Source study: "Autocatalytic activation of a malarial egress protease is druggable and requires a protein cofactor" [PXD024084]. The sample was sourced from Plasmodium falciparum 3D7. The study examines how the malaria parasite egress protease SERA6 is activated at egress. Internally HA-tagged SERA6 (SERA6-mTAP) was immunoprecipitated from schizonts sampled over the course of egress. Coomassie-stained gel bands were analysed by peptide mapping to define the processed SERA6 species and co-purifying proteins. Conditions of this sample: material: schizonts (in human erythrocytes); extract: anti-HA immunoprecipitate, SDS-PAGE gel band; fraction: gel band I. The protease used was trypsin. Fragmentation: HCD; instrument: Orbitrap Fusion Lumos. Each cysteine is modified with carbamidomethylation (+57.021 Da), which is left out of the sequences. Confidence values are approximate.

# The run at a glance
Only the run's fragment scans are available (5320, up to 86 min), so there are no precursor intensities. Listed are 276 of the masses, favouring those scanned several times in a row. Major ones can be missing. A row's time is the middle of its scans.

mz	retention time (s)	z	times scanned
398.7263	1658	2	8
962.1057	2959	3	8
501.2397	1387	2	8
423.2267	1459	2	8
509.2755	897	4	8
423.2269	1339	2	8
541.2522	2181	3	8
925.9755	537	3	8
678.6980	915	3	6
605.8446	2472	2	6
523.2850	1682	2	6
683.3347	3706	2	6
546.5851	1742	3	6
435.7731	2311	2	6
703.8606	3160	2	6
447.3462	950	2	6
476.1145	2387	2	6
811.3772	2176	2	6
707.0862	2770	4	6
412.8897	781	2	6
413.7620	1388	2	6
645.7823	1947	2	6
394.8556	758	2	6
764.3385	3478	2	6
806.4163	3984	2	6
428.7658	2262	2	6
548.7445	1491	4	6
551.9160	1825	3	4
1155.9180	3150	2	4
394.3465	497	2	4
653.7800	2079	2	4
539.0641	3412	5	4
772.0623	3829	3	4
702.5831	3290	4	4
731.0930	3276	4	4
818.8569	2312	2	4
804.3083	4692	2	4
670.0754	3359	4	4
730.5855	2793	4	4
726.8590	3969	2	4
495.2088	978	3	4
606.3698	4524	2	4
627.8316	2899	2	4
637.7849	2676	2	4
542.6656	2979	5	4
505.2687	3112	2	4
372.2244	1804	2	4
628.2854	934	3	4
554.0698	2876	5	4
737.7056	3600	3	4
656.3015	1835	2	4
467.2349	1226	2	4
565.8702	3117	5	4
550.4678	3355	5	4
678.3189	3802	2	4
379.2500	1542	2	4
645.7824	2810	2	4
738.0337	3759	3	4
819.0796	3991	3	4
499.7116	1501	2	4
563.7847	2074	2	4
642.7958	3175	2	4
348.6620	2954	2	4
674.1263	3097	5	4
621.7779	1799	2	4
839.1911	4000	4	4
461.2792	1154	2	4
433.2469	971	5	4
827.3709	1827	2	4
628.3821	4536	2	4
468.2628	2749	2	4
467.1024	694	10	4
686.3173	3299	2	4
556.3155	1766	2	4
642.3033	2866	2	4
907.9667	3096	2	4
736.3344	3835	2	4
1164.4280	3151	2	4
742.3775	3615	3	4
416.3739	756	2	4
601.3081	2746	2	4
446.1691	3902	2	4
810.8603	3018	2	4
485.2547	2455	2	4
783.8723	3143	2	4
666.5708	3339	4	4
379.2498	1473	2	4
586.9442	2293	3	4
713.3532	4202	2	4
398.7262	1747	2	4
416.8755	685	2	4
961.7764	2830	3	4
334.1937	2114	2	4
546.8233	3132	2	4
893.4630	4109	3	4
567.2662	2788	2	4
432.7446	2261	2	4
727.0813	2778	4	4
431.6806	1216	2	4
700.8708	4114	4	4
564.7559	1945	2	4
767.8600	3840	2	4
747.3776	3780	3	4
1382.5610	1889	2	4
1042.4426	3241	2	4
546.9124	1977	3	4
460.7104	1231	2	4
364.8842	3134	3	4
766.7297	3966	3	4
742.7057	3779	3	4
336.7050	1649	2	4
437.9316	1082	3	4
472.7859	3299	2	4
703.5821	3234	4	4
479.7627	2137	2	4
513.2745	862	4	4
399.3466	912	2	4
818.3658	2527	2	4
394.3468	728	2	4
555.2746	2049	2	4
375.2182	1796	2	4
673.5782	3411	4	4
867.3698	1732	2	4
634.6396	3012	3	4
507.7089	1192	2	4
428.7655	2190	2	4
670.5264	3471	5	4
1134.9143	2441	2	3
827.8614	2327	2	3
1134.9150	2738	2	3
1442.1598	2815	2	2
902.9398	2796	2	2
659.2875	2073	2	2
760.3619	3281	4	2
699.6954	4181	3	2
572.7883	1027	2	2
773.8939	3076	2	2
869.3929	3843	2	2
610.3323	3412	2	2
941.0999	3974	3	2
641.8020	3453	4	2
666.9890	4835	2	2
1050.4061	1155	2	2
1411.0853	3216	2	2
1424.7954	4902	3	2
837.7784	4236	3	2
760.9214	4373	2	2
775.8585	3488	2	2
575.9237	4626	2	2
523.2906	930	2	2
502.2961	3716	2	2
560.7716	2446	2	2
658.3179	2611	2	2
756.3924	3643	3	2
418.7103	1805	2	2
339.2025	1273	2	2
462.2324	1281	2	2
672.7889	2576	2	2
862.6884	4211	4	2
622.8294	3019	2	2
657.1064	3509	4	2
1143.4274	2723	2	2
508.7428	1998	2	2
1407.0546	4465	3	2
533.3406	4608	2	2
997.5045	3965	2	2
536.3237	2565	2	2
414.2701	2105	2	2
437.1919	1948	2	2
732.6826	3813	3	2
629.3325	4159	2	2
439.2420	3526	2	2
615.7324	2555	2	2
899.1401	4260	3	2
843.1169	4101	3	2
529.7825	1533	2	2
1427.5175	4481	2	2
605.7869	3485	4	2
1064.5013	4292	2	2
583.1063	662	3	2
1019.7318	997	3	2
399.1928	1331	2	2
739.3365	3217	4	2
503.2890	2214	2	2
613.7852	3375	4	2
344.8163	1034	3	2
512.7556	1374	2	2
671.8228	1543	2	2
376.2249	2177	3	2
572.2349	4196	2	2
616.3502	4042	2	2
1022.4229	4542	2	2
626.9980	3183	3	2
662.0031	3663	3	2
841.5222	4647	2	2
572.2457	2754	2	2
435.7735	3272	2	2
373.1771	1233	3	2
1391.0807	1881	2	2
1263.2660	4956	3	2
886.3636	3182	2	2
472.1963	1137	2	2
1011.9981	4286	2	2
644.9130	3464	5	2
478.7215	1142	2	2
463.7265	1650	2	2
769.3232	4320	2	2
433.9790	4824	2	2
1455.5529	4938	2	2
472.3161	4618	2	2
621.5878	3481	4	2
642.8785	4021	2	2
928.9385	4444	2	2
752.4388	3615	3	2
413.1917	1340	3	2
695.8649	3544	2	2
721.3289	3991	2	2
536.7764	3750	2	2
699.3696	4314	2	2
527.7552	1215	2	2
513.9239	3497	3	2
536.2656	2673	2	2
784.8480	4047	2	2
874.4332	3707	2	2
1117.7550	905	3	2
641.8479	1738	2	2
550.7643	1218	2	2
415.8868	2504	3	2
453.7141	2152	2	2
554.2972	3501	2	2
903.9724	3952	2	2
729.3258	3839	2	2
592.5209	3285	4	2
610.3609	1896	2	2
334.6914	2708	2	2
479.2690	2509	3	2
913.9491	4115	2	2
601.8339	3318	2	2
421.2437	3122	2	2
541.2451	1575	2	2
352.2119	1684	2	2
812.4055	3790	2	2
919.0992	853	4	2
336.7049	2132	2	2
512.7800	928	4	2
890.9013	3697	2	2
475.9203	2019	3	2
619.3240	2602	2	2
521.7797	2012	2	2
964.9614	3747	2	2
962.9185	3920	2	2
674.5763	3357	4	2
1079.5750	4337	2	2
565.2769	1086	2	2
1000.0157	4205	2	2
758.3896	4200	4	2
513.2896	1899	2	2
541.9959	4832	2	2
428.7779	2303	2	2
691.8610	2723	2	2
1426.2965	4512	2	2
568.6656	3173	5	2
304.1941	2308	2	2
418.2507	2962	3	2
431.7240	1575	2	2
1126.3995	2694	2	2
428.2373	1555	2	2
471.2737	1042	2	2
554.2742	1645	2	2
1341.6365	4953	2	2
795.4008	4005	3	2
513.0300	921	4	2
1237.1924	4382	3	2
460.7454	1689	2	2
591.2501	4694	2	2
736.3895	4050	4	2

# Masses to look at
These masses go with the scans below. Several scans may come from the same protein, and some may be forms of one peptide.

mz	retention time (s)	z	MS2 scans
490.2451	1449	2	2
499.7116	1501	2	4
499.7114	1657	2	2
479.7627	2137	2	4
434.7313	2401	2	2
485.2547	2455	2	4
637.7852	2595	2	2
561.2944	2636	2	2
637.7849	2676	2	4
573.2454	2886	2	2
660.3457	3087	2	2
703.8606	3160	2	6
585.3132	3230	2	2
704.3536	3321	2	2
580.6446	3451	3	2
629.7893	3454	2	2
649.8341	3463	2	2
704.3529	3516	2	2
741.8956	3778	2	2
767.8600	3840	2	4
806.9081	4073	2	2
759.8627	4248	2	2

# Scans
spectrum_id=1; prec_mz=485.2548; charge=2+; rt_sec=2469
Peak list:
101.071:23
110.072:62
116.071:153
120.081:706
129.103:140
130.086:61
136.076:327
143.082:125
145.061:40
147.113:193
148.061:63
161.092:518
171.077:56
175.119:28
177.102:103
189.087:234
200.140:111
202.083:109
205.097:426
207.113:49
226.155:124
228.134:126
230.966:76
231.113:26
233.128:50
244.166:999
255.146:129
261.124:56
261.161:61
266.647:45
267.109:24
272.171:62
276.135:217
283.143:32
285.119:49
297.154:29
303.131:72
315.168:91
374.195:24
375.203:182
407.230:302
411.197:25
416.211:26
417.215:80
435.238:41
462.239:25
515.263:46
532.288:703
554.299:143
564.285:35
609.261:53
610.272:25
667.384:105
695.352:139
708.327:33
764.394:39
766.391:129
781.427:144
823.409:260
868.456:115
Proposed peptide: TSNLFYPK
Estimated probability: 0.99
Protein: Merozoite surface protein MSA180 (PF3D7_1014100, Q8IJQ4)
Peak labels: 120.081 [Imm-F], 129.103 [y1-H2O], 130.086 [y1-NH3], 136.076 [Imm-Y], 147.113 [y1], 161.092 [a2], 171.077 [b2-H2O], 189.087 [b2], 200.140 [int(NL-CO)], 202.083 [int(SN)], 226.155 [y2-H2O], 228.134 [int(NL)], 233.128 [int(YP-CO)], 244.166 [y2], 261.124 [int(YP)], 261.161 [int(LF)], 285.119 [b3-H2O], 297.154 [int(SNL-H2O)], 303.131 [b3], 315.168 [int(SNL)], 375.203 [int(NLF)], 407.230 [y3], 416.211 [b4], 462.239 [int(SNLF)], 554.299 [y4], 667.384 [y5], 764.394 [y6-NH3], 781.427 [y6], 868.456 [y7]

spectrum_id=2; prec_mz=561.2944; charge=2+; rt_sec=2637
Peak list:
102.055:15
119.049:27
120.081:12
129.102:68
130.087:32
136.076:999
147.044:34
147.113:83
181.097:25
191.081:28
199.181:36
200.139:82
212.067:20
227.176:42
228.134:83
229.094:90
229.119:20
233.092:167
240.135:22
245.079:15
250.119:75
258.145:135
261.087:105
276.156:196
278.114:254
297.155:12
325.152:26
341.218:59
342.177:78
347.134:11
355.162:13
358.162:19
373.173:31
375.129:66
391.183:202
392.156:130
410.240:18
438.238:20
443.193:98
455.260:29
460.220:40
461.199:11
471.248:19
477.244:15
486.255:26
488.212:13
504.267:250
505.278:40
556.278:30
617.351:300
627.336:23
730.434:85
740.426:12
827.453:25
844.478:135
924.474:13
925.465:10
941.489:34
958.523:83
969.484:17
Proposed peptide: YNNIILDEK
Estimated probability: 0.99
Protein: Merozoite surface protein MSA180 (PF3D7_1014100, Q8IJQ4)
Peak labels: 102.055 [Imm-E], 129.102 [y1-H2O], 130.087 [y1-NH3], 136.076 [Imm-Y], 147.113 [y1], 199.181 [int(II-CO)], 200.139 [int(NI-CO)], 227.176 [int(II)], 228.134 [int(NI)], 229.094 [int(NN)], 229.119 [int(LD)], 245.079 [int(DE)], 250.119 [a2], 258.145 [y2-H2O], 261.087 [b2-NH3], 276.156 [y2], 278.114 [b2], 341.218 [int(NII)], 342.177 [int(NNI)], 358.162 [int(LDE)], 373.173 [y3-H2O], 375.129 [b3-NH3], 391.183 [y3], 392.156 [b3], 455.260 [int(NNII)], 471.248 [y8-NH3++], 486.255 [y4-H2O], 488.212 [b4-NH3], 504.267 [y4], 617.351 [y5], 730.434 [y6], 827.453 [y7-NH3], 844.478 [y7], 941.489 [y8-NH3], 958.523 [y8]

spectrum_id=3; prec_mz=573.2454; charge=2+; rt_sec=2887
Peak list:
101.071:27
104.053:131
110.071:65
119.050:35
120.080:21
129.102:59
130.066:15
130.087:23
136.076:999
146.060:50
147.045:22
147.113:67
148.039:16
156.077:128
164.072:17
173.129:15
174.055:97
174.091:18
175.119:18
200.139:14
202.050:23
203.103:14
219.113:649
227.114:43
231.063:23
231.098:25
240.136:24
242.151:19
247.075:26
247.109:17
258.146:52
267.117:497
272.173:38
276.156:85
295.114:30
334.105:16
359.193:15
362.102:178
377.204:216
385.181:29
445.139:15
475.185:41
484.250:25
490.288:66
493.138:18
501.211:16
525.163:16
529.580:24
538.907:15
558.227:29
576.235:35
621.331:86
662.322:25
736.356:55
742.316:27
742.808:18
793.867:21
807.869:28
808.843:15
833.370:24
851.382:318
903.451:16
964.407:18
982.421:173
Proposed peptide: YMDDMLTEK
Estimated probability: 0.99
Protein: Merozoite surface protein MSA180 (PF3D7_1014100, Q8IJQ4)
Peak labels: 104.053 [Imm-M], 129.102 [y1-H2O], 130.087 [y1-NH3], 136.076 [Imm-Y], 147.113 [y1], 203.103 [int(TE-CO)], 231.063 [int(DD)], 231.098 [int(TE)], 247.075 [int(MD)], 258.146 [y2-H2O], 267.117 [a2], 276.156 [y2], 295.114 [b2], 359.193 [y3-H2O], 362.102 [int(MDD)], 377.204 [y3], 475.185 [int(DDML)], 490.288 [y4], 525.163 [b4], 621.331 [y5], 736.356 [y6], 833.370 [y7-H2O], 851.382 [y7], 964.407 [y8-H2O], 982.421 [y8]

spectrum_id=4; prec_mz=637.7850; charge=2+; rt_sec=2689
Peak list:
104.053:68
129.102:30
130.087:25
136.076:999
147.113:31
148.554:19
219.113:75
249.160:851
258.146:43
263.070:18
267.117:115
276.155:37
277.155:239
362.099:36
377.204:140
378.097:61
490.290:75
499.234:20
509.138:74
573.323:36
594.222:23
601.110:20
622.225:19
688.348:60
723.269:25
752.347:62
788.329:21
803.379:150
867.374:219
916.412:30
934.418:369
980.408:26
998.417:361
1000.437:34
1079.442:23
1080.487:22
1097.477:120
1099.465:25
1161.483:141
Compared with scan 3, the neutral mass is about 129.08 Da heavier. Shared peaks include that scan's y1, y2, y3 and y4.
Proposed peptide: IYMDDM[Oxidation]LTEK
Estimated probability: 0.99
Protein: Merozoite surface protein MSA180 (PF3D7_1014100, Q8IJQ4)
Peak labels: 104.053 [Imm-M], 129.102 [y1-H2O], 130.087 [y1-NH3], 136.076 [Imm-Y], 147.113 [y1], 249.160 [a2], 258.146 [y2-H2O], 263.070 [int(DM[Oxidation])], 276.155 [y2], 277.155 [b2], 362.099 [int(MDD)], 377.204 [y3], 378.097 [int(DDM[Oxidation])], 490.290 [y4], 509.138 [int(MDDM[Oxidation])], 573.323 [y5-CH4SO], 688.348 [y6-CH4SO], 752.347 [y6], 803.379 [y7-CH4SO], 867.374 [y7], 934.418 [y8-CH4SO], 980.408 [y8-H2O], 998.417 [y8], 1097.477 [y9-CH4SO], 1161.483 [y9]

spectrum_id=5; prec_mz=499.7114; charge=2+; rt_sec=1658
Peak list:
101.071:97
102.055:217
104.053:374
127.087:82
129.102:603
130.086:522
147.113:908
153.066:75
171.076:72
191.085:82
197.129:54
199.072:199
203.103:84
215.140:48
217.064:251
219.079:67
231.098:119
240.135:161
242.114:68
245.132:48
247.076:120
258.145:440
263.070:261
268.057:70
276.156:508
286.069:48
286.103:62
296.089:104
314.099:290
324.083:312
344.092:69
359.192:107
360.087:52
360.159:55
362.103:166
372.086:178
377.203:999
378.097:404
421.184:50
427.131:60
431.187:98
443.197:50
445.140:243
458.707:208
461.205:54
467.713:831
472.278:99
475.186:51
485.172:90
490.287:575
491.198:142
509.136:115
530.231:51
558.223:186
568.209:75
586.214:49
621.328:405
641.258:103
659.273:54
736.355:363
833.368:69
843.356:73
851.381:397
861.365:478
Compared with scan 4, the neutral mass is about 276.15 Da lighter. Recurring here: scan 4's y1, y2, y3 and y4.
Proposed peptide: M[Oxidation]DDMLTEK
Estimated probability: 0.99
Protein: Merozoite surface protein MSA180 (PF3D7_1014100, Q8IJQ4)
Peak labels: 102.055 [Imm-E], 104.053 [Imm-M], 129.102 [y1-H2O], 130.086 [y1-NH3], 147.113 [y1], 197.129 [int(LT-H2O)], 199.072 [b2-CH4SO], 203.103 [int(TE-CO)], 215.140 [int(LT)], 219.079 [int(DM-CO)], 231.098 [int(TE)], 245.132 [int(ML)], 247.076 [int(DM)], 258.145 [y2-H2O], 263.070 [b2], 276.156 [y2], 314.099 [b3-CH4SO], 359.192 [y3-H2O], 360.087 [b3-H2O], 360.159 [int(DML)], 362.103 [int(DDM)], 377.203 [y3], 378.097 [b3], 445.140 [b4-CH4SO], 461.205 [int(DMLT)], 467.713 [parent-CH4SO++], 472.278 [y4-H2O], 475.186 [int(DDML)], 490.287 [y4], 491.198 [parent-NH3++], 509.136 [b4], 558.223 [b5-CH4SO], 621.328 [y5], 659.273 [b6-CH4SO], 736.355 [y6], 833.368 [y7-H2O], 851.381 [y7]

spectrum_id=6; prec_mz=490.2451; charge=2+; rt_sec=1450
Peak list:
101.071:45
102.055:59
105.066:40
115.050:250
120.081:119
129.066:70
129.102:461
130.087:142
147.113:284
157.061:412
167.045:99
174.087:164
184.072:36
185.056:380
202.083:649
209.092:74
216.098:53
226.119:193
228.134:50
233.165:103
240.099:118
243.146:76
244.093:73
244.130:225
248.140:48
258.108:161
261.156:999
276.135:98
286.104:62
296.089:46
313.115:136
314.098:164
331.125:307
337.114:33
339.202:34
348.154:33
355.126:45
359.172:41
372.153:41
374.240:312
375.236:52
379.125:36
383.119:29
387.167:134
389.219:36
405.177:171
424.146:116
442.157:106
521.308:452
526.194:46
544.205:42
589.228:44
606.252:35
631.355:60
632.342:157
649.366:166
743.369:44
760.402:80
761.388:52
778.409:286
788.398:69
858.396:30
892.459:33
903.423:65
Proposed peptide: SNEQFINK
Estimated probability: 0.99
Protein: Merozoite surface protein MSA180 (PF3D7_1014100, Q8IJQ4)
Peak labels: 101.071 [Imm-Q], 102.055 [Imm-E], 120.081 [Imm-F], 129.102 [y1-H2O], 130.087 [y1-NH3], 147.113 [y1], 174.087 [a2], 184.072 [b2-H2O], 185.056 [b2-NH3], 202.083 [b2], 216.098 [int(NE-CO)], 228.134 [int(IN)], 240.099 [int(EQ-H2O)], 243.146 [y2-H2O], 244.093 [int(NE)], 244.130 [y2-NH3], 248.140 [int(QF-CO)], 258.108 [int(EQ)], 261.156 [y2], 276.135 [int(QF)], 313.115 [b3-H2O], 314.098 [b3-NH3], 331.125 [b3], 372.153 [int(NEQ)], 374.240 [y3], 387.167 [int(EQF-H2O)], 389.219 [int(QFI)], 405.177 [int(EQF)], 442.157 [b4-NH3], 521.308 [y4], 589.228 [b5-NH3], 606.252 [b5], 632.342 [y5-NH3], 649.366 [y5], 760.402 [y6-H2O], 761.388 [y6-NH3], 778.409 [y6], 892.459 [y7]

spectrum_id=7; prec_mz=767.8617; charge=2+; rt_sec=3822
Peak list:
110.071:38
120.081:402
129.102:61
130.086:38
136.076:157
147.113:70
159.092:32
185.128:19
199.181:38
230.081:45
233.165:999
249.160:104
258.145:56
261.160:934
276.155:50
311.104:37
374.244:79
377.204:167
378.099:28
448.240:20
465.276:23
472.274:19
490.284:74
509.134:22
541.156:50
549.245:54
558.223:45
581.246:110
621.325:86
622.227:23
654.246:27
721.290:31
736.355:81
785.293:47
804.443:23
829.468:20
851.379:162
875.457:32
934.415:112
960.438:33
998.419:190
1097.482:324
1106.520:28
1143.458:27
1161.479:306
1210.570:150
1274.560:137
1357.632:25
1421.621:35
Relative to scan 4, this peptide measures about 260.15 Da heavier. Shared peaks include scan 4's y1, y2, y3, y4, y8 and y9.
Proposed peptide: IFIYM[Oxidation]DDMLTEK
Estimated probability: 0.99
Protein: Merozoite surface protein MSA180 (PF3D7_1014100, Q8IJQ4)
Peak labels: 120.081 [Imm-F], 129.102 [y1-H2O], 130.086 [y1-NH3], 136.076 [Imm-Y], 147.113 [y1], 233.165 [a2], 258.145 [y2-H2O], 261.160 [b2], 276.155 [y2], 311.104 [int(YM[Oxidation])], 374.244 [b3], 377.204 [y3], 378.099 [int(M[Oxidation]DD)], 472.274 [y4-H2O], 490.284 [y4], 509.134 [int(M[Oxidation]DDM)], 549.245 [y9-CH4SO++], 581.246 [y9++], 621.325 [y5], 736.355 [y6], 851.379 [y7], 934.415 [y8-CH4SO], 998.419 [y8], 1097.482 [y9-CH4SO], 1143.458 [y9-H2O], 1161.479 [y9], 1210.570 [y10-CH4SO], 1274.560 [y10], 1357.632 [y11-CH4SO], 1421.621 [y11]

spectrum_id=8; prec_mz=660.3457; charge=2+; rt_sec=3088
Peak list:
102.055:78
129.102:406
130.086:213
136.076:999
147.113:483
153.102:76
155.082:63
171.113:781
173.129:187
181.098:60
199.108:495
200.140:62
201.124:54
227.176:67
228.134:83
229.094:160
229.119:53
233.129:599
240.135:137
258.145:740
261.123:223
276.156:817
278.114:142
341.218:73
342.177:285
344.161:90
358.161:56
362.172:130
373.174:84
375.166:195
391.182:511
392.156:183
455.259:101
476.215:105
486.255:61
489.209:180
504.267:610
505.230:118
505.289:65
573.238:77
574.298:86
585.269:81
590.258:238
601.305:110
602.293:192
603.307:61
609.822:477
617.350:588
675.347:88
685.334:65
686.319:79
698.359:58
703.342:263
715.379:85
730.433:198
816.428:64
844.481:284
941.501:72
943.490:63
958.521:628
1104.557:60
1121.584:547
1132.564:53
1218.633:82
Relative to scan 2, the neutral mass is about 198.10 Da heavier. Shared peaks include scan 2's y1, y2, y3, y4, y5, y6, y7 and y8. Moved by the same mass: that scan's b2 to 476.215 (b4 here), b3 to 590.258 (b5 here).
Proposed peptide: TPYNNIILDEK
Estimated probability: 0.99
Protein: Merozoite surface protein MSA180 (PF3D7_1014100, Q8IJQ4)
Peak labels: 102.055 [Imm-E], 129.102 [y1-H2O], 130.086 [y1-NH3], 136.076 [Imm-Y], 147.113 [y1], 171.113 [a2], 181.098 [b2-H2O], 199.108 [b2], 200.140 [int(NI-CO)], 201.124 [int(LD-CO)], 227.176 [int(II)], 228.134 [int(NI)], 229.094 [int(NN)], 229.119 [int(LD)], 233.129 [int(PY-CO)], 258.145 [y2-H2O], 261.123 [int(PY)], 276.156 [y2], 278.114 [int(YN)], 341.218 [int(NII)], 342.177 [int(NNI)], 344.161 [b3-H2O], 358.161 [int(LDE)], 362.172 [b3], 373.174 [y3-H2O], 375.166 [int(PYN)], 391.182 [y3], 392.156 [int(YNN)], 455.259 [int(NNII)], 476.215 [b4], 486.255 [y4-H2O], 489.209 [int(PYNN)], 504.267 [y4], 590.258 [b5], 601.305 [y10-NH3++], 602.293 [int(PYNNI)], 609.822 [y10++], 617.350 [y5], 675.347 [a6], 685.334 [b6-H2O], 686.319 [b6-NH3], 703.342 [b6], 715.379 [int(PYNNII)], 730.433 [y6], 816.428 [b7], 844.481 [y7], 941.501 [y8-NH3], 958.521 [y8], 1104.557 [y9-NH3], 1121.584 [y9], 1218.633 [y10]

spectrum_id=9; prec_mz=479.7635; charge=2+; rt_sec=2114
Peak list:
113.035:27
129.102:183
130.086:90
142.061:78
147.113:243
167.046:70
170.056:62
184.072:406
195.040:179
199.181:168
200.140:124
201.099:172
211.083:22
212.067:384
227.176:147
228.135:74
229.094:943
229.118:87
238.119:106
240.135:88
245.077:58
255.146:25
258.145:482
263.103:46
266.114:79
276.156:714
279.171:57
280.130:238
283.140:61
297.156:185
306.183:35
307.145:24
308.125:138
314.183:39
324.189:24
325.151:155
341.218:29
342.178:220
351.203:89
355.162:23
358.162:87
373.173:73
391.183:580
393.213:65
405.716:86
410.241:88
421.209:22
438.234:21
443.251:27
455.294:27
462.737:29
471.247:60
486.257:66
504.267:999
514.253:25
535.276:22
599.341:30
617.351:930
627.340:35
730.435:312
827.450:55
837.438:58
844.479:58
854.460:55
Compared with scan 2, the neutral mass is about 163.06 Da lighter. Recurring here: scan 2's y1, y2, y3, y4, y5, y6 and y7. Moved by the same mass: scan 2's b3 to 229.094 (b2 here).
Proposed peptide: NNIILDEK
Estimated probability: 0.99
Protein: Merozoite surface protein MSA180 (PF3D7_1014100, Q8IJQ4)
Peak labels: 129.102 [y1-H2O], 130.086 [y1-NH3], 147.113 [y1], 199.181 [int(II-CO)], 200.140 [int(NI-CO)], 201.099 [a2], 211.083 [b2-H2O], 212.067 [b2-NH3], 227.176 [int(II)], 228.135 [int(NI)], 229.094 [b2], 229.118 [int(LD)], 245.077 [int(DE)], 258.145 [y2-H2O], 276.156 [y2], 314.183 [a3], 325.151 [b3-NH3], 341.218 [int(NII)], 342.178 [b3], 358.162 [int(LDE)], 373.173 [y3-H2O], 391.183 [y3], 438.234 [b4-NH3], 471.247 [parent-NH3++], 486.257 [y4-H2O], 504.267 [y4], 599.341 [y5-H2O], 617.351 [y5], 730.435 [y6], 827.450 [y7-NH3], 844.479 [y7]

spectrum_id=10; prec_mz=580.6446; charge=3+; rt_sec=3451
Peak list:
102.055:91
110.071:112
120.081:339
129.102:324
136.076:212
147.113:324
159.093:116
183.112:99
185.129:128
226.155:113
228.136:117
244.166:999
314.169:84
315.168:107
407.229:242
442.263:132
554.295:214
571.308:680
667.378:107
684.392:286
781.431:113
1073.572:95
Against scan 1, this peptide measures about 770.42 Da heavier. Recurring here: scan 1's y1, y2, y3, y4, y5 and y6.
Proposed peptide: KELAEISTSNLFYPK
Estimated probability: 0.99
Protein: Merozoite surface protein MSA180 (PF3D7_1014100, Q8IJQ4)
Peak labels: 102.055 [Imm-E], 120.081 [Imm-F], 129.102 [y1-H2O], 136.076 [Imm-Y], 147.113 [y1], 185.129 [int(LA)], 226.155 [y2-H2O], 228.136 [int(NL)], 244.166 [y2], 314.169 [int(ELA)], 315.168 [int(SNL)], 407.229 [y3], 442.263 [b4], 554.295 [y4], 571.308 [b5], 667.378 [y5], 684.392 [b6], 781.431 [y6]

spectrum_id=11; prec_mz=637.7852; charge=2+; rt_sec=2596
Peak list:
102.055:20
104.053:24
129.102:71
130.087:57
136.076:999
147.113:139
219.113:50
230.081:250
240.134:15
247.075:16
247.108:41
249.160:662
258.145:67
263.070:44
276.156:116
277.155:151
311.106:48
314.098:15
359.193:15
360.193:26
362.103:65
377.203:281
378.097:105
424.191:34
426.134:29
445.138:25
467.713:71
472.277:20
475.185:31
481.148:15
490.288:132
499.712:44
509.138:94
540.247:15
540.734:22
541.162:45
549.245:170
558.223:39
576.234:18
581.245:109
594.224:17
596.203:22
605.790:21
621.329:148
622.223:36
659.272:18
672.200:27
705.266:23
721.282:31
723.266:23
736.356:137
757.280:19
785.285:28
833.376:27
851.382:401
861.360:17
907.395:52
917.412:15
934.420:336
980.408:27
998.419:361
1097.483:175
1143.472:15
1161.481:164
The same precursor as scan 4, but 2 min earlier. A modification may sit on another residue here, which would move the fragments between the two sites. Shared peaks include that scan's b2, y1, y2, y3, y4, y8 and y9.
Proposed peptide: IYM[Oxidation]DDMLTEK
Estimated probability: 0.99
Protein: Merozoite surface protein MSA180 (PF3D7_1014100, Q8IJQ4)
Peak labels: 102.055 [Imm-E], 104.053 [Imm-M], 129.102 [y1-H2O], 130.087 [y1-NH3], 136.076 [Imm-Y], 147.113 [y1], 247.075 [int(DM)], 249.160 [a2], 258.145 [y2-H2O], 263.070 [int(M[Oxidation]D)], 276.156 [y2], 277.155 [b2], 311.106 [int(YM[Oxidation])], 359.193 [y3-H2O], 360.193 [b3-CH4SO], 362.103 [int(DDM)], 377.203 [y3], 378.097 [int(M[Oxidation]DD)], 424.191 [b3], 426.134 [int(YM[Oxidation]D)], 467.713 [y8-CH4SO++], 472.277 [y4-H2O], 475.185 [int(DDML)], 490.288 [y4], 499.712 [y8++], 509.138 [int(M[Oxidation]DDM)], 541.162 [int(YM[Oxidation]DD)], 549.245 [y9-CH4SO++], 581.245 [y9++], 605.790 [parent-CH4SO++], 621.329 [y5], 736.356 [y6], 785.285 [b6], 833.376 [y7-H2O], 851.382 [y7], 934.420 [y8-CH4SO], 980.408 [y8-H2O], 998.419 [y8], 1097.483 [y9-CH4SO], 1143.472 [y9-H2O], 1161.481 [y9]

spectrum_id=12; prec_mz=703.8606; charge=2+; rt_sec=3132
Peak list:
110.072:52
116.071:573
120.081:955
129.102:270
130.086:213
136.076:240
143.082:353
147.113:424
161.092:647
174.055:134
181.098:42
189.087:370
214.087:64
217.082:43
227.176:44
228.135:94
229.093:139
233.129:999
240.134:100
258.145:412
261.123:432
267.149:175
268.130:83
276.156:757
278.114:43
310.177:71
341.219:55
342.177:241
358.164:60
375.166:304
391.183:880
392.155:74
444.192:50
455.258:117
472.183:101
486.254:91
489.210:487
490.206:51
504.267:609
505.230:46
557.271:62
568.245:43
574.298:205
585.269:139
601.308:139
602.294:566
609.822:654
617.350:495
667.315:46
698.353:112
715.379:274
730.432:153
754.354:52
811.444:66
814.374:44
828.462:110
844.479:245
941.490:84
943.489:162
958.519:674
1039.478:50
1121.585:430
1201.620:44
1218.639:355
Relative to scan 8, the neutral mass is about 87.03 Da heavier. The peaks in common include scan 8's y4, y5, y6, y7, y8, y9, y10 and y10++.
Proposed peptide: STPYNNIILDEK
Estimated probability: 0.99
Protein: Merozoite surface protein MSA180 (PF3D7_1014100, Q8IJQ4)
Peak labels: 129.102 [y1-H2O], 130.086 [y1-NH3], 136.076 [Imm-Y], 147.113 [y1], 161.092 [a2], 189.087 [b2], 227.176 [int(II)], 228.135 [int(NI)], 229.093 [int(NN)], 233.129 [int(PY-CO)], 258.145 [a3], 261.123 [int(PY)], 268.130 [b3-H2O], 276.156 [y2], 278.114 [int(YN)], 341.219 [int(NII)], 342.177 [int(NNI)], 358.164 [int(LDE)], 375.166 [int(PYN)], 391.183 [y3], 392.155 [int(YNN)], 455.258 [int(NNII)], 486.254 [y4-H2O], 489.210 [int(PYNN)], 504.267 [y4], 601.308 [y10-NH3++], 602.294 [int(PYNNI)], 609.822 [y10++], 617.350 [y5], 715.379 [int(PYNNII)], 730.432 [y6], 844.479 [y7], 941.490 [y8-NH3], 958.519 [y8], 1121.585 [y9], 1201.620 [y10-NH3], 1218.639 [y10]

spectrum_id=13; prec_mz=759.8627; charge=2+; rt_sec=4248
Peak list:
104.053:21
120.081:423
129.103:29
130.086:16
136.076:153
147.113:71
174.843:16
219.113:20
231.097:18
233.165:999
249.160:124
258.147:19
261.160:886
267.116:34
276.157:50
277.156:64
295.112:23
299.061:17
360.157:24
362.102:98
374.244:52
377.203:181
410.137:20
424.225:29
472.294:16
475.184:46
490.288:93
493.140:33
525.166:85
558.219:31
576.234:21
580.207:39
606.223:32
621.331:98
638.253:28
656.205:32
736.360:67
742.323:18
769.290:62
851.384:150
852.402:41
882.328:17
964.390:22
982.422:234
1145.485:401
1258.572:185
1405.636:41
Relative to scan 7, this peptide measures about 16.00 Da lighter. Recurring here: that scan's b3, y1, y2, y3, y4, y5, y6 and y7. Moved by the same mass: scan 7's y8 to 982.422, y9 to 1145.485, y10 to 1258.572, y11 to 1405.636.
Proposed peptide: IFIYMDDMLTEK
Estimated probability: 0.99
Protein: Merozoite surface protein MSA180 (PF3D7_1014100, Q8IJQ4)
Peak labels: 104.053 [Imm-M], 120.081 [Imm-F], 129.103 [y1-H2O], 130.086 [y1-NH3], 136.076 [Imm-Y], 147.113 [y1], 231.097 [int(TE)], 233.165 [a2], 249.160 [int(IY-CO)], 258.147 [y2-H2O], 261.160 [b2], 267.116 [int(YM-CO)], 276.157 [y2], 277.156 [int(IY)], 295.112 [int(YM)], 360.157 [int(DML)], 362.102 [int(MDD)], 374.244 [b3], 377.203 [y3], 410.137 [int(YMD)], 424.225 [int(FIY)], 475.184 [int(DDML)], 490.288 [y4], 493.140 [int(MDDM)], 525.166 [int(YMDD)], 621.331 [y5], 736.360 [y6], 851.384 [y7], 982.422 [y8], 1145.485 [y9], 1258.572 [y10], 1405.636 [y11]

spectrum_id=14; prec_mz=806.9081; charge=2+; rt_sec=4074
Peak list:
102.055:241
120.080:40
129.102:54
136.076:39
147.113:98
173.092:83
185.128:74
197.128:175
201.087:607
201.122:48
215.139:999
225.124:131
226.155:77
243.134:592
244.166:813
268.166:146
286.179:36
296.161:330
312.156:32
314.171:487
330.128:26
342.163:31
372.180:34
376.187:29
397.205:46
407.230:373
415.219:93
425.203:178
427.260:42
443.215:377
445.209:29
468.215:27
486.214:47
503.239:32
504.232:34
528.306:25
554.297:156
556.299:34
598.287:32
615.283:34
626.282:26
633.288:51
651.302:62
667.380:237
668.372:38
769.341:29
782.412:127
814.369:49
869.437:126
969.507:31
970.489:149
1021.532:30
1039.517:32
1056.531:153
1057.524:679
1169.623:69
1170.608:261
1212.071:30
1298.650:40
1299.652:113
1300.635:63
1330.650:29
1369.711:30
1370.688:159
Relative to scan 10, this peptide measures about 127.11 Da lighter. Shared peaks include that scan's y1, y2, y3, y4 and y5.
Proposed peptide: ELAEISTSN[Deamidated]LFYPK
Estimated probability: 0.99
Protein: Merozoite surface protein MSA180 (PF3D7_1014100, Q8IJQ4)
Peak labels: 102.055 [a1], 120.080 [Imm-F], 129.102 [y1-H2O], 136.076 [Imm-Y], 147.113 [y1], 173.092 [int(AE-CO)], 185.128 [int(LA)], 201.087 [int(AE)], 201.122 [int(IS)], 215.139 [a2], 225.124 [b2-H2O], 226.155 [y2-H2O], 243.134 [b2], 244.166 [y2], 286.179 [a3], 296.161 [b3-H2O], 314.171 [b3], 376.187 [int(N[Deamidated]LF)], 407.230 [y3], 415.219 [a4], 425.203 [b4-H2O], 443.215 [b4], 528.306 [a5], 554.297 [y4], 556.299 [b5], 667.380 [y5], 782.412 [y6], 869.437 [y7], 970.489 [y8], 1039.517 [y9-H2O], 1057.524 [y9], 1170.608 [y10], 1299.652 [y11], 1370.688 [y12]

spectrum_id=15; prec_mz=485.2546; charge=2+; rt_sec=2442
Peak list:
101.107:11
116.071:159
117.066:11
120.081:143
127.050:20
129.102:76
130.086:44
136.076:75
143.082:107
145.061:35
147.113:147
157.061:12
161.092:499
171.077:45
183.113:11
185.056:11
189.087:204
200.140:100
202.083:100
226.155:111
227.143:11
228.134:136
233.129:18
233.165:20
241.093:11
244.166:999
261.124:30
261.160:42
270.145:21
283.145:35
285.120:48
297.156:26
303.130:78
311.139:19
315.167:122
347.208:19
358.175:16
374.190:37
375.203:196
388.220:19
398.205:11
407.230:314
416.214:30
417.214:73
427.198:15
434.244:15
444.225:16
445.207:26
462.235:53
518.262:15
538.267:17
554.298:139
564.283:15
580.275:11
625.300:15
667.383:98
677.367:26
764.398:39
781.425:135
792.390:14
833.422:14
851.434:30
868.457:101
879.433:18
Same precursor as scan 1 and at about the same time. Shared peaks include scan 1's b4, y1, y2, y3, y4, y5, y6 and y7.
Proposed peptide: TSNLFYPK
Estimated probability: 0.99
Protein: Merozoite surface protein MSA180 (PF3D7_1014100, Q8IJQ4)
Peak labels: 101.107 [Imm-K], 120.081 [Imm-F], 129.102 [y1-H2O], 130.086 [y1-NH3], 136.076 [Imm-Y], 147.113 [y1], 161.092 [a2], 171.077 [b2-H2O], 189.087 [b2], 200.140 [int(NL-CO)], 202.083 [int(SN)], 226.155 [y2-H2O], 227.143 [y2-NH3], 228.134 [int(NL)], 233.129 [int(YP-CO)], 233.165 [int(LF-CO)], 244.166 [y2], 261.124 [int(YP)], 261.160 [int(LF)], 283.145 [int(FY-CO)], 285.120 [b3-H2O], 297.156 [int(SNL-H2O)], 303.130 [b3], 311.139 [int(FY)], 315.167 [int(SNL)], 375.203 [int(NLF)], 388.220 [a4], 398.205 [b4-H2O], 407.230 [y3], 416.214 [b4], 462.235 [int(SNLF)], 538.267 [int(NLFY)], 554.298 [y4], 667.383 [y5], 764.398 [y6-NH3], 781.425 [y6], 851.434 [y7-NH3], 868.457 [y7]

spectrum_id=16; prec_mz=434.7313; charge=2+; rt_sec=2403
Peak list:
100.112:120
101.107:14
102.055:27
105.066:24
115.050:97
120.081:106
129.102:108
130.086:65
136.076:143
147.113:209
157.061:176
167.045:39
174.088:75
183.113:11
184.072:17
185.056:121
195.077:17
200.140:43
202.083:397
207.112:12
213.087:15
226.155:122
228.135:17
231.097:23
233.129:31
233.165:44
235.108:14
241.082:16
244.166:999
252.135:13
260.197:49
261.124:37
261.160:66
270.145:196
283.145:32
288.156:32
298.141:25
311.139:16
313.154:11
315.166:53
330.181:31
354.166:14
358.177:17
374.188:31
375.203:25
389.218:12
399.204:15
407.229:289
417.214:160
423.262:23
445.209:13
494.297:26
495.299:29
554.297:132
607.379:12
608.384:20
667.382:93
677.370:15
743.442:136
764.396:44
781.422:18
Against scan 15, this peptide measures about 101.05 Da lighter. Shared peaks include that scan's y1, y2, y3, y4, y5 and y6. Shifted by that mass: that scan's b3 to 202.083 (b2 here), b4 to 315.166 (b3 here).
Proposed peptide: SNLFYPK
Estimated probability: 0.99
Protein: Merozoite surface protein MSA180 (PF3D7_1014100, Q8IJQ4)
Peak labels: 101.107 [Imm-K], 120.081 [Imm-F], 129.102 [y1-H2O], 130.086 [y1-NH3], 136.076 [Imm-Y], 147.113 [y1], 174.088 [a2], 184.072 [b2-H2O], 185.056 [b2-NH3], 200.140 [int(NL-CO)], 202.083 [b2], 226.155 [y2-H2O], 228.135 [int(NL)], 233.129 [int(YP-CO)], 233.165 [int(LF-CO)], 244.166 [y2], 261.124 [int(YP)], 261.160 [int(LF)], 283.145 [int(FY-CO)], 298.141 [b3-NH3], 311.139 [int(FY)], 315.166 [b3], 375.203 [int(NLF)], 389.218 [y3-H2O], 407.229 [y3], 445.209 [b4-NH3], 554.297 [y4], 667.382 [y5], 764.396 [y6-NH3], 781.422 [y6]

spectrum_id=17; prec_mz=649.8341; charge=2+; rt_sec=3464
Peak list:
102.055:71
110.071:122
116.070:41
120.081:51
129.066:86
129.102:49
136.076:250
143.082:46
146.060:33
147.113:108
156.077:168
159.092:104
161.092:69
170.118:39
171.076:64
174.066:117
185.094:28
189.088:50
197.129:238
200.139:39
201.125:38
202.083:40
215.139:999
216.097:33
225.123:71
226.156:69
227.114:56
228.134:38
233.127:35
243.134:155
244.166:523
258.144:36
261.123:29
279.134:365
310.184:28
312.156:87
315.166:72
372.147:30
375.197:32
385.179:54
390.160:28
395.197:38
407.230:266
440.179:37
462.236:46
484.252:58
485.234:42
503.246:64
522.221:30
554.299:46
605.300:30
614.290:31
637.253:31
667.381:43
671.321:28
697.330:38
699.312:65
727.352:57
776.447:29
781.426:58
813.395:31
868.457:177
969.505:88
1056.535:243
Compared with scan 1, the neutral mass is about 329.16 Da heavier. Shared peaks include that scan's y1, y2, y3, y4, y5, y6 and y7.
Proposed peptide: EISTSNLFYPK
Estimated probability: 0.99
Protein: Merozoite surface protein MSA180 (PF3D7_1014100, Q8IJQ4)
Peak labels: 102.055 [a1], 120.081 [Imm-F], 129.102 [y1-H2O], 136.076 [Imm-Y], 147.113 [y1], 161.092 [int(ST-CO)], 171.076 [int(ST-H2O)], 189.088 [int(ST)], 200.139 [int(NL-CO)], 201.125 [int(IS)], 202.083 [int(SN)], 215.139 [a2], 225.123 [b2-H2O], 226.156 [y2-H2O], 228.134 [int(NL)], 233.127 [int(YP-CO)], 243.134 [b2], 244.166 [y2], 261.123 [int(YP)], 312.156 [b3-H2O], 315.166 [int(SNL)], 390.160 [int(STSN)], 407.230 [y3], 462.236 [int(SNLF)], 554.299 [y4], 667.381 [y5], 781.426 [y6], 868.457 [y7], 969.505 [y8], 1056.535 [y9]

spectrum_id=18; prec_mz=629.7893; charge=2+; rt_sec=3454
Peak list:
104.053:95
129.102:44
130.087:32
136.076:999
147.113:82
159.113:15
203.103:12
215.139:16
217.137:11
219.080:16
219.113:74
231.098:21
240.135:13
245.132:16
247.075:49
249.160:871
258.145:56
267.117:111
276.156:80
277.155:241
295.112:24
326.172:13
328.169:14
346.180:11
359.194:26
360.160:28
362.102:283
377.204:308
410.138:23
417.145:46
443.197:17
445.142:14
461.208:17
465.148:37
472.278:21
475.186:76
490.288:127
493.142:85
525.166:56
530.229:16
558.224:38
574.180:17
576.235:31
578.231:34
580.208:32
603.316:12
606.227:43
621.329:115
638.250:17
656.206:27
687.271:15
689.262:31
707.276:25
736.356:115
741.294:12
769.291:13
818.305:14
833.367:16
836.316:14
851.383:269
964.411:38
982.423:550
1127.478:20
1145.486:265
Against scan 4, the neutral mass is about 15.99 Da lighter. Shared peaks include that scan's b2, y1, y2, y3 and y4. Shifted by that mass: scan 4's y6 to 736.356, y7 to 851.383, y8 to 982.423, y9 to 1145.486.
Proposed peptide: IYMDDMLTEK
Estimated probability: 0.99
Protein: Merozoite surface protein MSA180 (PF3D7_1014100, Q8IJQ4)
Peak labels: 104.053 [Imm-M], 129.102 [y1-H2O], 130.087 [y1-NH3], 136.076 [Imm-Y], 147.113 [y1], 203.103 [int(TE-CO)], 215.139 [int(LT)], 217.137 [int(ML-CO)], 219.080 [int(MD-CO)], 231.098 [int(TE)], 245.132 [int(ML)], 247.075 [int(MD)], 249.160 [a2], 258.145 [y2-H2O], 267.117 [int(YM-CO)], 276.156 [y2], 277.155 [b2], 295.112 [int(YM)], 328.169 [int(MLT-H2O)], 346.180 [int(MLT)], 359.194 [y3-H2O], 360.160 [int(DML)], 362.102 [int(MDD)], 377.204 [y3], 410.138 [int(YMD)], 461.208 [int(DMLT)], 472.278 [y4-H2O], 475.186 [int(DDML)], 490.288 [y4], 493.142 [int(MDDM)], 525.166 [int(YMDD)], 603.316 [y5-H2O], 621.329 [y5], 638.250 [b5], 736.356 [y6], 741.294 [a6], 769.291 [b6], 833.367 [y7-H2O], 851.383 [y7], 964.411 [y8-H2O], 982.423 [y8], 1127.478 [y9-H2O], 1145.486 [y9]

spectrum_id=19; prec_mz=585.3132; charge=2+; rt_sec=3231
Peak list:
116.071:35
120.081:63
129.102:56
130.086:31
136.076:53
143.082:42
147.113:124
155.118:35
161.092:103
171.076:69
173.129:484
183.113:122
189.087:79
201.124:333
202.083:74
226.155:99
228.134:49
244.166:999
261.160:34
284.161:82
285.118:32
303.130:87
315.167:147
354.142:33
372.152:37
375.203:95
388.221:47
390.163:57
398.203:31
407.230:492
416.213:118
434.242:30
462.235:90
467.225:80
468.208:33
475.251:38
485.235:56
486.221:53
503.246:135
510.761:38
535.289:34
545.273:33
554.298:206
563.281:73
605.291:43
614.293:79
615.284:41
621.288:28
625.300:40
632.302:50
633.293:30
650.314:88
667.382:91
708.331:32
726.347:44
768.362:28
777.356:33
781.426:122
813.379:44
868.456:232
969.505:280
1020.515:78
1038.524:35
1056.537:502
Relative to scan 17, this peptide measures about 129.04 Da lighter. Recurring here: scan 17's y2, y3, y4, y5, y6, y7, y8 and y9.
Proposed peptide: ISTSNLFYPK
Estimated probability: 0.99
Protein: Merozoite surface protein MSA180 (PF3D7_1014100, Q8IJQ4)
Peak labels: 120.081 [Imm-F], 129.102 [y1-H2O], 130.086 [y1-NH3], 136.076 [Imm-Y], 147.113 [y1], 161.092 [int(ST-CO)], 171.076 [int(ST-H2O)], 173.129 [a2], 183.113 [b2-H2O], 189.087 [int(ST)], 201.124 [b2], 202.083 [int(SN)], 226.155 [y2-H2O], 228.134 [int(NL)], 244.166 [y2], 261.160 [int(LF)], 284.161 [b3-H2O], 285.118 [int(TSN-H2O)], 303.130 [int(TSN)], 315.167 [int(SNL)], 375.203 [int(NLF)], 390.163 [int(STSN)], 407.230 [y3], 416.213 [int(TSNL)], 462.235 [int(SNLF)], 475.251 [a5], 485.235 [b5-H2O], 486.221 [b5-NH3], 503.246 [b5], 554.298 [y4], 667.382 [y5], 781.426 [y6], 868.456 [y7], 969.505 [y8], 1038.524 [y9-H2O], 1056.537 [y9]

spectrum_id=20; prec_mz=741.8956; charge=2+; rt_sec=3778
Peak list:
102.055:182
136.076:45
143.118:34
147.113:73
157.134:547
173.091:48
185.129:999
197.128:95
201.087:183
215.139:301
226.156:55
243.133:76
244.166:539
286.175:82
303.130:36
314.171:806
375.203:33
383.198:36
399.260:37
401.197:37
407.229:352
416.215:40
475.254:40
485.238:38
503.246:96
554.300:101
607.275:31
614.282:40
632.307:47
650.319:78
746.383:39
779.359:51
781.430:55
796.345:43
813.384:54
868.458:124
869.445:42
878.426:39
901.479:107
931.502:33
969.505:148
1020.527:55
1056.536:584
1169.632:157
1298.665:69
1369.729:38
Compared with scan 17, this peptide measures about 184.12 Da heavier. Shared peaks include scan 17's y1, y2, y3, y4, y6, y7, y8 and y9.
Proposed peptide: LAEISTSNLFYPK
Estimated probability: 0.99
Protein: Merozoite surface protein MSA180 (PF3D7_1014100, Q8IJQ4)
Peak labels: 102.055 [Imm-E], 136.076 [Imm-Y], 147.113 [y1], 157.134 [a2], 173.091 [int(AE-CO)], 185.129 [b2], 201.087 [int(AE)], 215.139 [int(EI-CO)], 226.156 [y2-H2O], 243.133 [int(EI)], 244.166 [y2], 286.175 [a3], 303.130 [int(TSN)], 314.171 [b3], 375.203 [int(NLF)], 407.229 [y3], 416.215 [int(TSNL)], 554.300 [y4], 781.430 [y6], 868.458 [y7], 969.505 [y8], 1056.536 [y9], 1169.632 [y10], 1298.665 [y11]

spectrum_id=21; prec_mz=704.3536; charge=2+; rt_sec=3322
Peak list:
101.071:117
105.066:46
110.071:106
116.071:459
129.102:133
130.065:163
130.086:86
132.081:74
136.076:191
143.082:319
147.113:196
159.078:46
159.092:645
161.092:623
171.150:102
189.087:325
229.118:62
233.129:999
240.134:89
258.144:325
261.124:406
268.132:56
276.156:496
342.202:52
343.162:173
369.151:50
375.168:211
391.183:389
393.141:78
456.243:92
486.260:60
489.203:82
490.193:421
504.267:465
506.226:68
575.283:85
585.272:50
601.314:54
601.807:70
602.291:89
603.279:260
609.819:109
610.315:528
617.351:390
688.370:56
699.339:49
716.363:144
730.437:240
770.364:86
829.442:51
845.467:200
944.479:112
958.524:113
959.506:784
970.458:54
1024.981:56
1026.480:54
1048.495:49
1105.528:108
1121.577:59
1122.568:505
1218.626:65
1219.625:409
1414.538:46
Relative to scan 12, this peptide measures about 0.99 Da heavier. Recurring here: scan 12's b2, y1, y2, y3, y4, y5 and y6. Shifted by that mass, divided by the ion's charge: scan 12's y7 to 845.467, y8 to 959.506, y9 to 1122.568, y10 to 1219.625, y10++ to 610.315.
Proposed peptide: STPYNN[Deamidated]IILDEK
Estimated probability: 0.95
Protein: Merozoite surface protein MSA180 (PF3D7_1014100, Q8IJQ4)
Peak labels: 129.102 [y1-H2O], 130.086 [y1-NH3], 136.076 [Imm-Y], 147.113 [y1], 161.092 [a2], 189.087 [b2], 229.118 [int(N[Deamidated]I)], 233.129 [int(PY-CO)], 258.144 [a3], 261.124 [int(PY)], 268.132 [b3-H2O], 276.156 [y2], 342.202 [int(N[Deamidated]II)], 343.162 [int(NN[Deamidated]I)], 375.168 [int(PYN)], 391.183 [y3], 393.141 [int(YNN[Deamidated])], 456.243 [int(NN[Deamidated]II)], 486.260 [y4-H2O], 490.193 [int(PYNN[Deamidated])], 504.267 [y4], 506.226 [int(YNN[Deamidated]I)], 601.314 [y10-H2O++], 601.807 [y10-NH3++], 603.279 [int(PYNN[Deamidated]I)], 610.315 [y10++], 617.351 [y5], 716.363 [int(PYNN[Deamidated]II)], 730.437 [y6], 845.467 [y7], 959.506 [y8], 1122.568 [y9], 1219.625 [y10]

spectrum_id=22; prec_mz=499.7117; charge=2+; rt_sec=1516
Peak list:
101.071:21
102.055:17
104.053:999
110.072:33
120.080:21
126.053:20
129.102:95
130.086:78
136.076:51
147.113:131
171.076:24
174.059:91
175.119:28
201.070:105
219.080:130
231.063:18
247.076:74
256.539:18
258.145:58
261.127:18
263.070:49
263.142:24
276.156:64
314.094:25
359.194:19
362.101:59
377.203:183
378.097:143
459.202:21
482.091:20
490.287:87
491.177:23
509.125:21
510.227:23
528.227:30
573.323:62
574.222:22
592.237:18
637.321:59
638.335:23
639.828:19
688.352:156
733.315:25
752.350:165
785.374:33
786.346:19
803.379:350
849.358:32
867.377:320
The same precursor as scan 5, but 2 min earlier. A modification may sit on another residue here, which would move the fragments between the two sites. Recurring here: scan 5's y1, y2, y3 and y4.
Proposed peptide: MDDM[Oxidation]LTEK
Estimated probability: 0.99
Protein: Merozoite surface protein MSA180 (PF3D7_1014100, Q8IJQ4)
Peak labels: 102.055 [Imm-E], 104.053 [Imm-M], 129.102 [y1-H2O], 130.086 [y1-NH3], 147.113 [y1], 219.080 [a2], 231.063 [int(DD)], 247.076 [b2], 258.145 [y2-H2O], 261.127 [int(M[Oxidation]L)], 263.070 [int(DM[Oxidation])], 276.156 [y2], 359.194 [y3-H2O], 362.101 [b3], 377.203 [y3], 378.097 [int(DDM[Oxidation])], 490.287 [y4], 573.323 [y5-CH4SO], 637.321 [y5], 688.352 [y6-CH4SO], 752.350 [y6], 803.379 [y7-CH4SO], 849.358 [y7-H2O], 867.377 [y7]

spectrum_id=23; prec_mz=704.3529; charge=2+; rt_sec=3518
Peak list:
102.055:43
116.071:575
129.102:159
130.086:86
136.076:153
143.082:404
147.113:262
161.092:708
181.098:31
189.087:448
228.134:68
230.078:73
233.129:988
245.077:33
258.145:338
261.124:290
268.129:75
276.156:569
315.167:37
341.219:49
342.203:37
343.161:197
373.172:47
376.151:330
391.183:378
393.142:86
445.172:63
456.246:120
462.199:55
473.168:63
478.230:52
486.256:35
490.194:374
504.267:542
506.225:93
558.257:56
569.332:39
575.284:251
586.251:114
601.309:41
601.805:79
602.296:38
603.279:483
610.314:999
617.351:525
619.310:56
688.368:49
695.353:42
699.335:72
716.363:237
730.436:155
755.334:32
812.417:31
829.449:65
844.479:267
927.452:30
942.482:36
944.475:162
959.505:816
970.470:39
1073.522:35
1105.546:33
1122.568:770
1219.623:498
Same precursor as scan 21, but 3 min later. A modification may sit on another residue here, which would move the fragments between the two sites. The peaks in common include that scan's y3, y4, y5, y6, y8, y9, y10 and y10++.
Proposed peptide: STPYN[Deamidated]NIILDEK
Estimated probability: 0.98
Protein: Merozoite surface protein MSA180 (PF3D7_1014100, Q8IJQ4)
Peak labels: 102.055 [Imm-E], 129.102 [y1-H2O], 130.086 [y1-NH3], 136.076 [Imm-Y], 147.113 [y1], 161.092 [a2], 189.087 [b2], 228.134 [int(NI)], 230.078 [int(N[Deamidated]N)], 233.129 [int(PY-CO)], 245.077 [int(DE)], 258.145 [a3], 261.124 [int(PY)], 268.129 [b3-H2O], 276.156 [y2], 341.219 [int(NII)], 342.203 [int(ILD)], 343.161 [int(N[Deamidated]NI)], 373.172 [y3-H2O], 376.151 [int(PYN[Deamidated])], 391.183 [y3], 393.142 [int(YN[Deamidated]N)], 456.246 [int(N[Deamidated]NII)], 486.256 [y4-H2O], 490.194 [int(PYN[Deamidated]N)], 504.267 [y4], 506.225 [int(YN[Deamidated]NI)], 601.309 [y10-H2O++], 601.805 [y10-NH3++], 603.279 [int(PYN[Deamidated]NI)], 610.314 [y10++], 617.351 [y5], 695.353 [parent-H2O++], 716.363 [int(PYN[Deamidated]NII)], 730.436 [y6], 844.479 [y7], 942.482 [y8-NH3], 959.505 [y8], 1105.546 [y9-NH3], 1122.568 [y9], 1219.623 [y10]

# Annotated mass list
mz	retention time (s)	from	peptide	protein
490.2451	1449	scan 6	SNEQFINK	Merozoite surface protein MSA180 (Q8IJQ4)
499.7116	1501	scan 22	MDDM[Oxidation]LTEK	Merozoite surface protein MSA180 (Q8IJQ4)
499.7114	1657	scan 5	M[Oxidation]DDMLTEK	Merozoite surface protein MSA180 (Q8IJQ4)
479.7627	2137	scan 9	NNIILDEK	Merozoite surface protein MSA180 (Q8IJQ4)
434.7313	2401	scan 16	SNLFYPK	Merozoite surface protein MSA180 (Q8IJQ4)
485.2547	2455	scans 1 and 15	TSNLFYPK	Merozoite surface protein MSA180 (Q8IJQ4)
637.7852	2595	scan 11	IYM[Oxidation]DDMLTEK	Merozoite surface protein MSA180 (Q8IJQ4)
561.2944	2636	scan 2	YNNIILDEK	Merozoite surface protein MSA180 (Q8IJQ4)
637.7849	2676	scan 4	IYMDDM[Oxidation]LTEK	Merozoite surface protein MSA180 (Q8IJQ4)
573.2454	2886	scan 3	YMDDMLTEK	Merozoite surface protein MSA180 (Q8IJQ4)
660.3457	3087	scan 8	TPYNNIILDEK	Merozoite surface protein MSA180 (Q8IJQ4)
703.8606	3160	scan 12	STPYNNIILDEK	Merozoite surface protein MSA180 (Q8IJQ4)
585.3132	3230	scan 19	ISTSNLFYPK	Merozoite surface protein MSA180 (Q8IJQ4)
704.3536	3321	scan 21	STPYNN[Deamidated]IILDEK	Merozoite surface protein MSA180 (Q8IJQ4)
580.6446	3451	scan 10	KELAEISTSNLFYPK	Merozoite surface protein MSA180 (Q8IJQ4)
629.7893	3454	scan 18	IYMDDMLTEK	Merozoite surface protein MSA180 (Q8IJQ4)
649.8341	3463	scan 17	EISTSNLFYPK	Merozoite surface protein MSA180 (Q8IJQ4)
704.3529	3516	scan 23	STPYN[Deamidated]NIILDEK	Merozoite surface protein MSA180 (Q8IJQ4)
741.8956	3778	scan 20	LAEISTSNLFYPK	Merozoite surface protein MSA180 (Q8IJQ4)
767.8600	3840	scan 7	IFIYM[Oxidation]DDMLTEK	Merozoite surface protein MSA180 (Q8IJQ4)
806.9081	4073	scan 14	ELAEISTSN[Deamidated]LFYPK	Merozoite surface protein MSA180 (Q8IJQ4)
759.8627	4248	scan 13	IFIYMDDMLTEK	Merozoite surface protein MSA180 (Q8IJQ4)

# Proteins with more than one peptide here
- Scans 1, 2, 3, 4, 5, 6, 7, 8, 9, 10, 11, 12, 13, 14, 15, 16, 17, 18, 19, 20, 21, 22 and 23: 16 peptides of Merozoite surface protein MSA180 (PF3D7_1014100, Q8IJQ4). These scans cover residues 1226-1233, 1238-1252, 1259-1270 and 1276-1287 of its 1455 residues.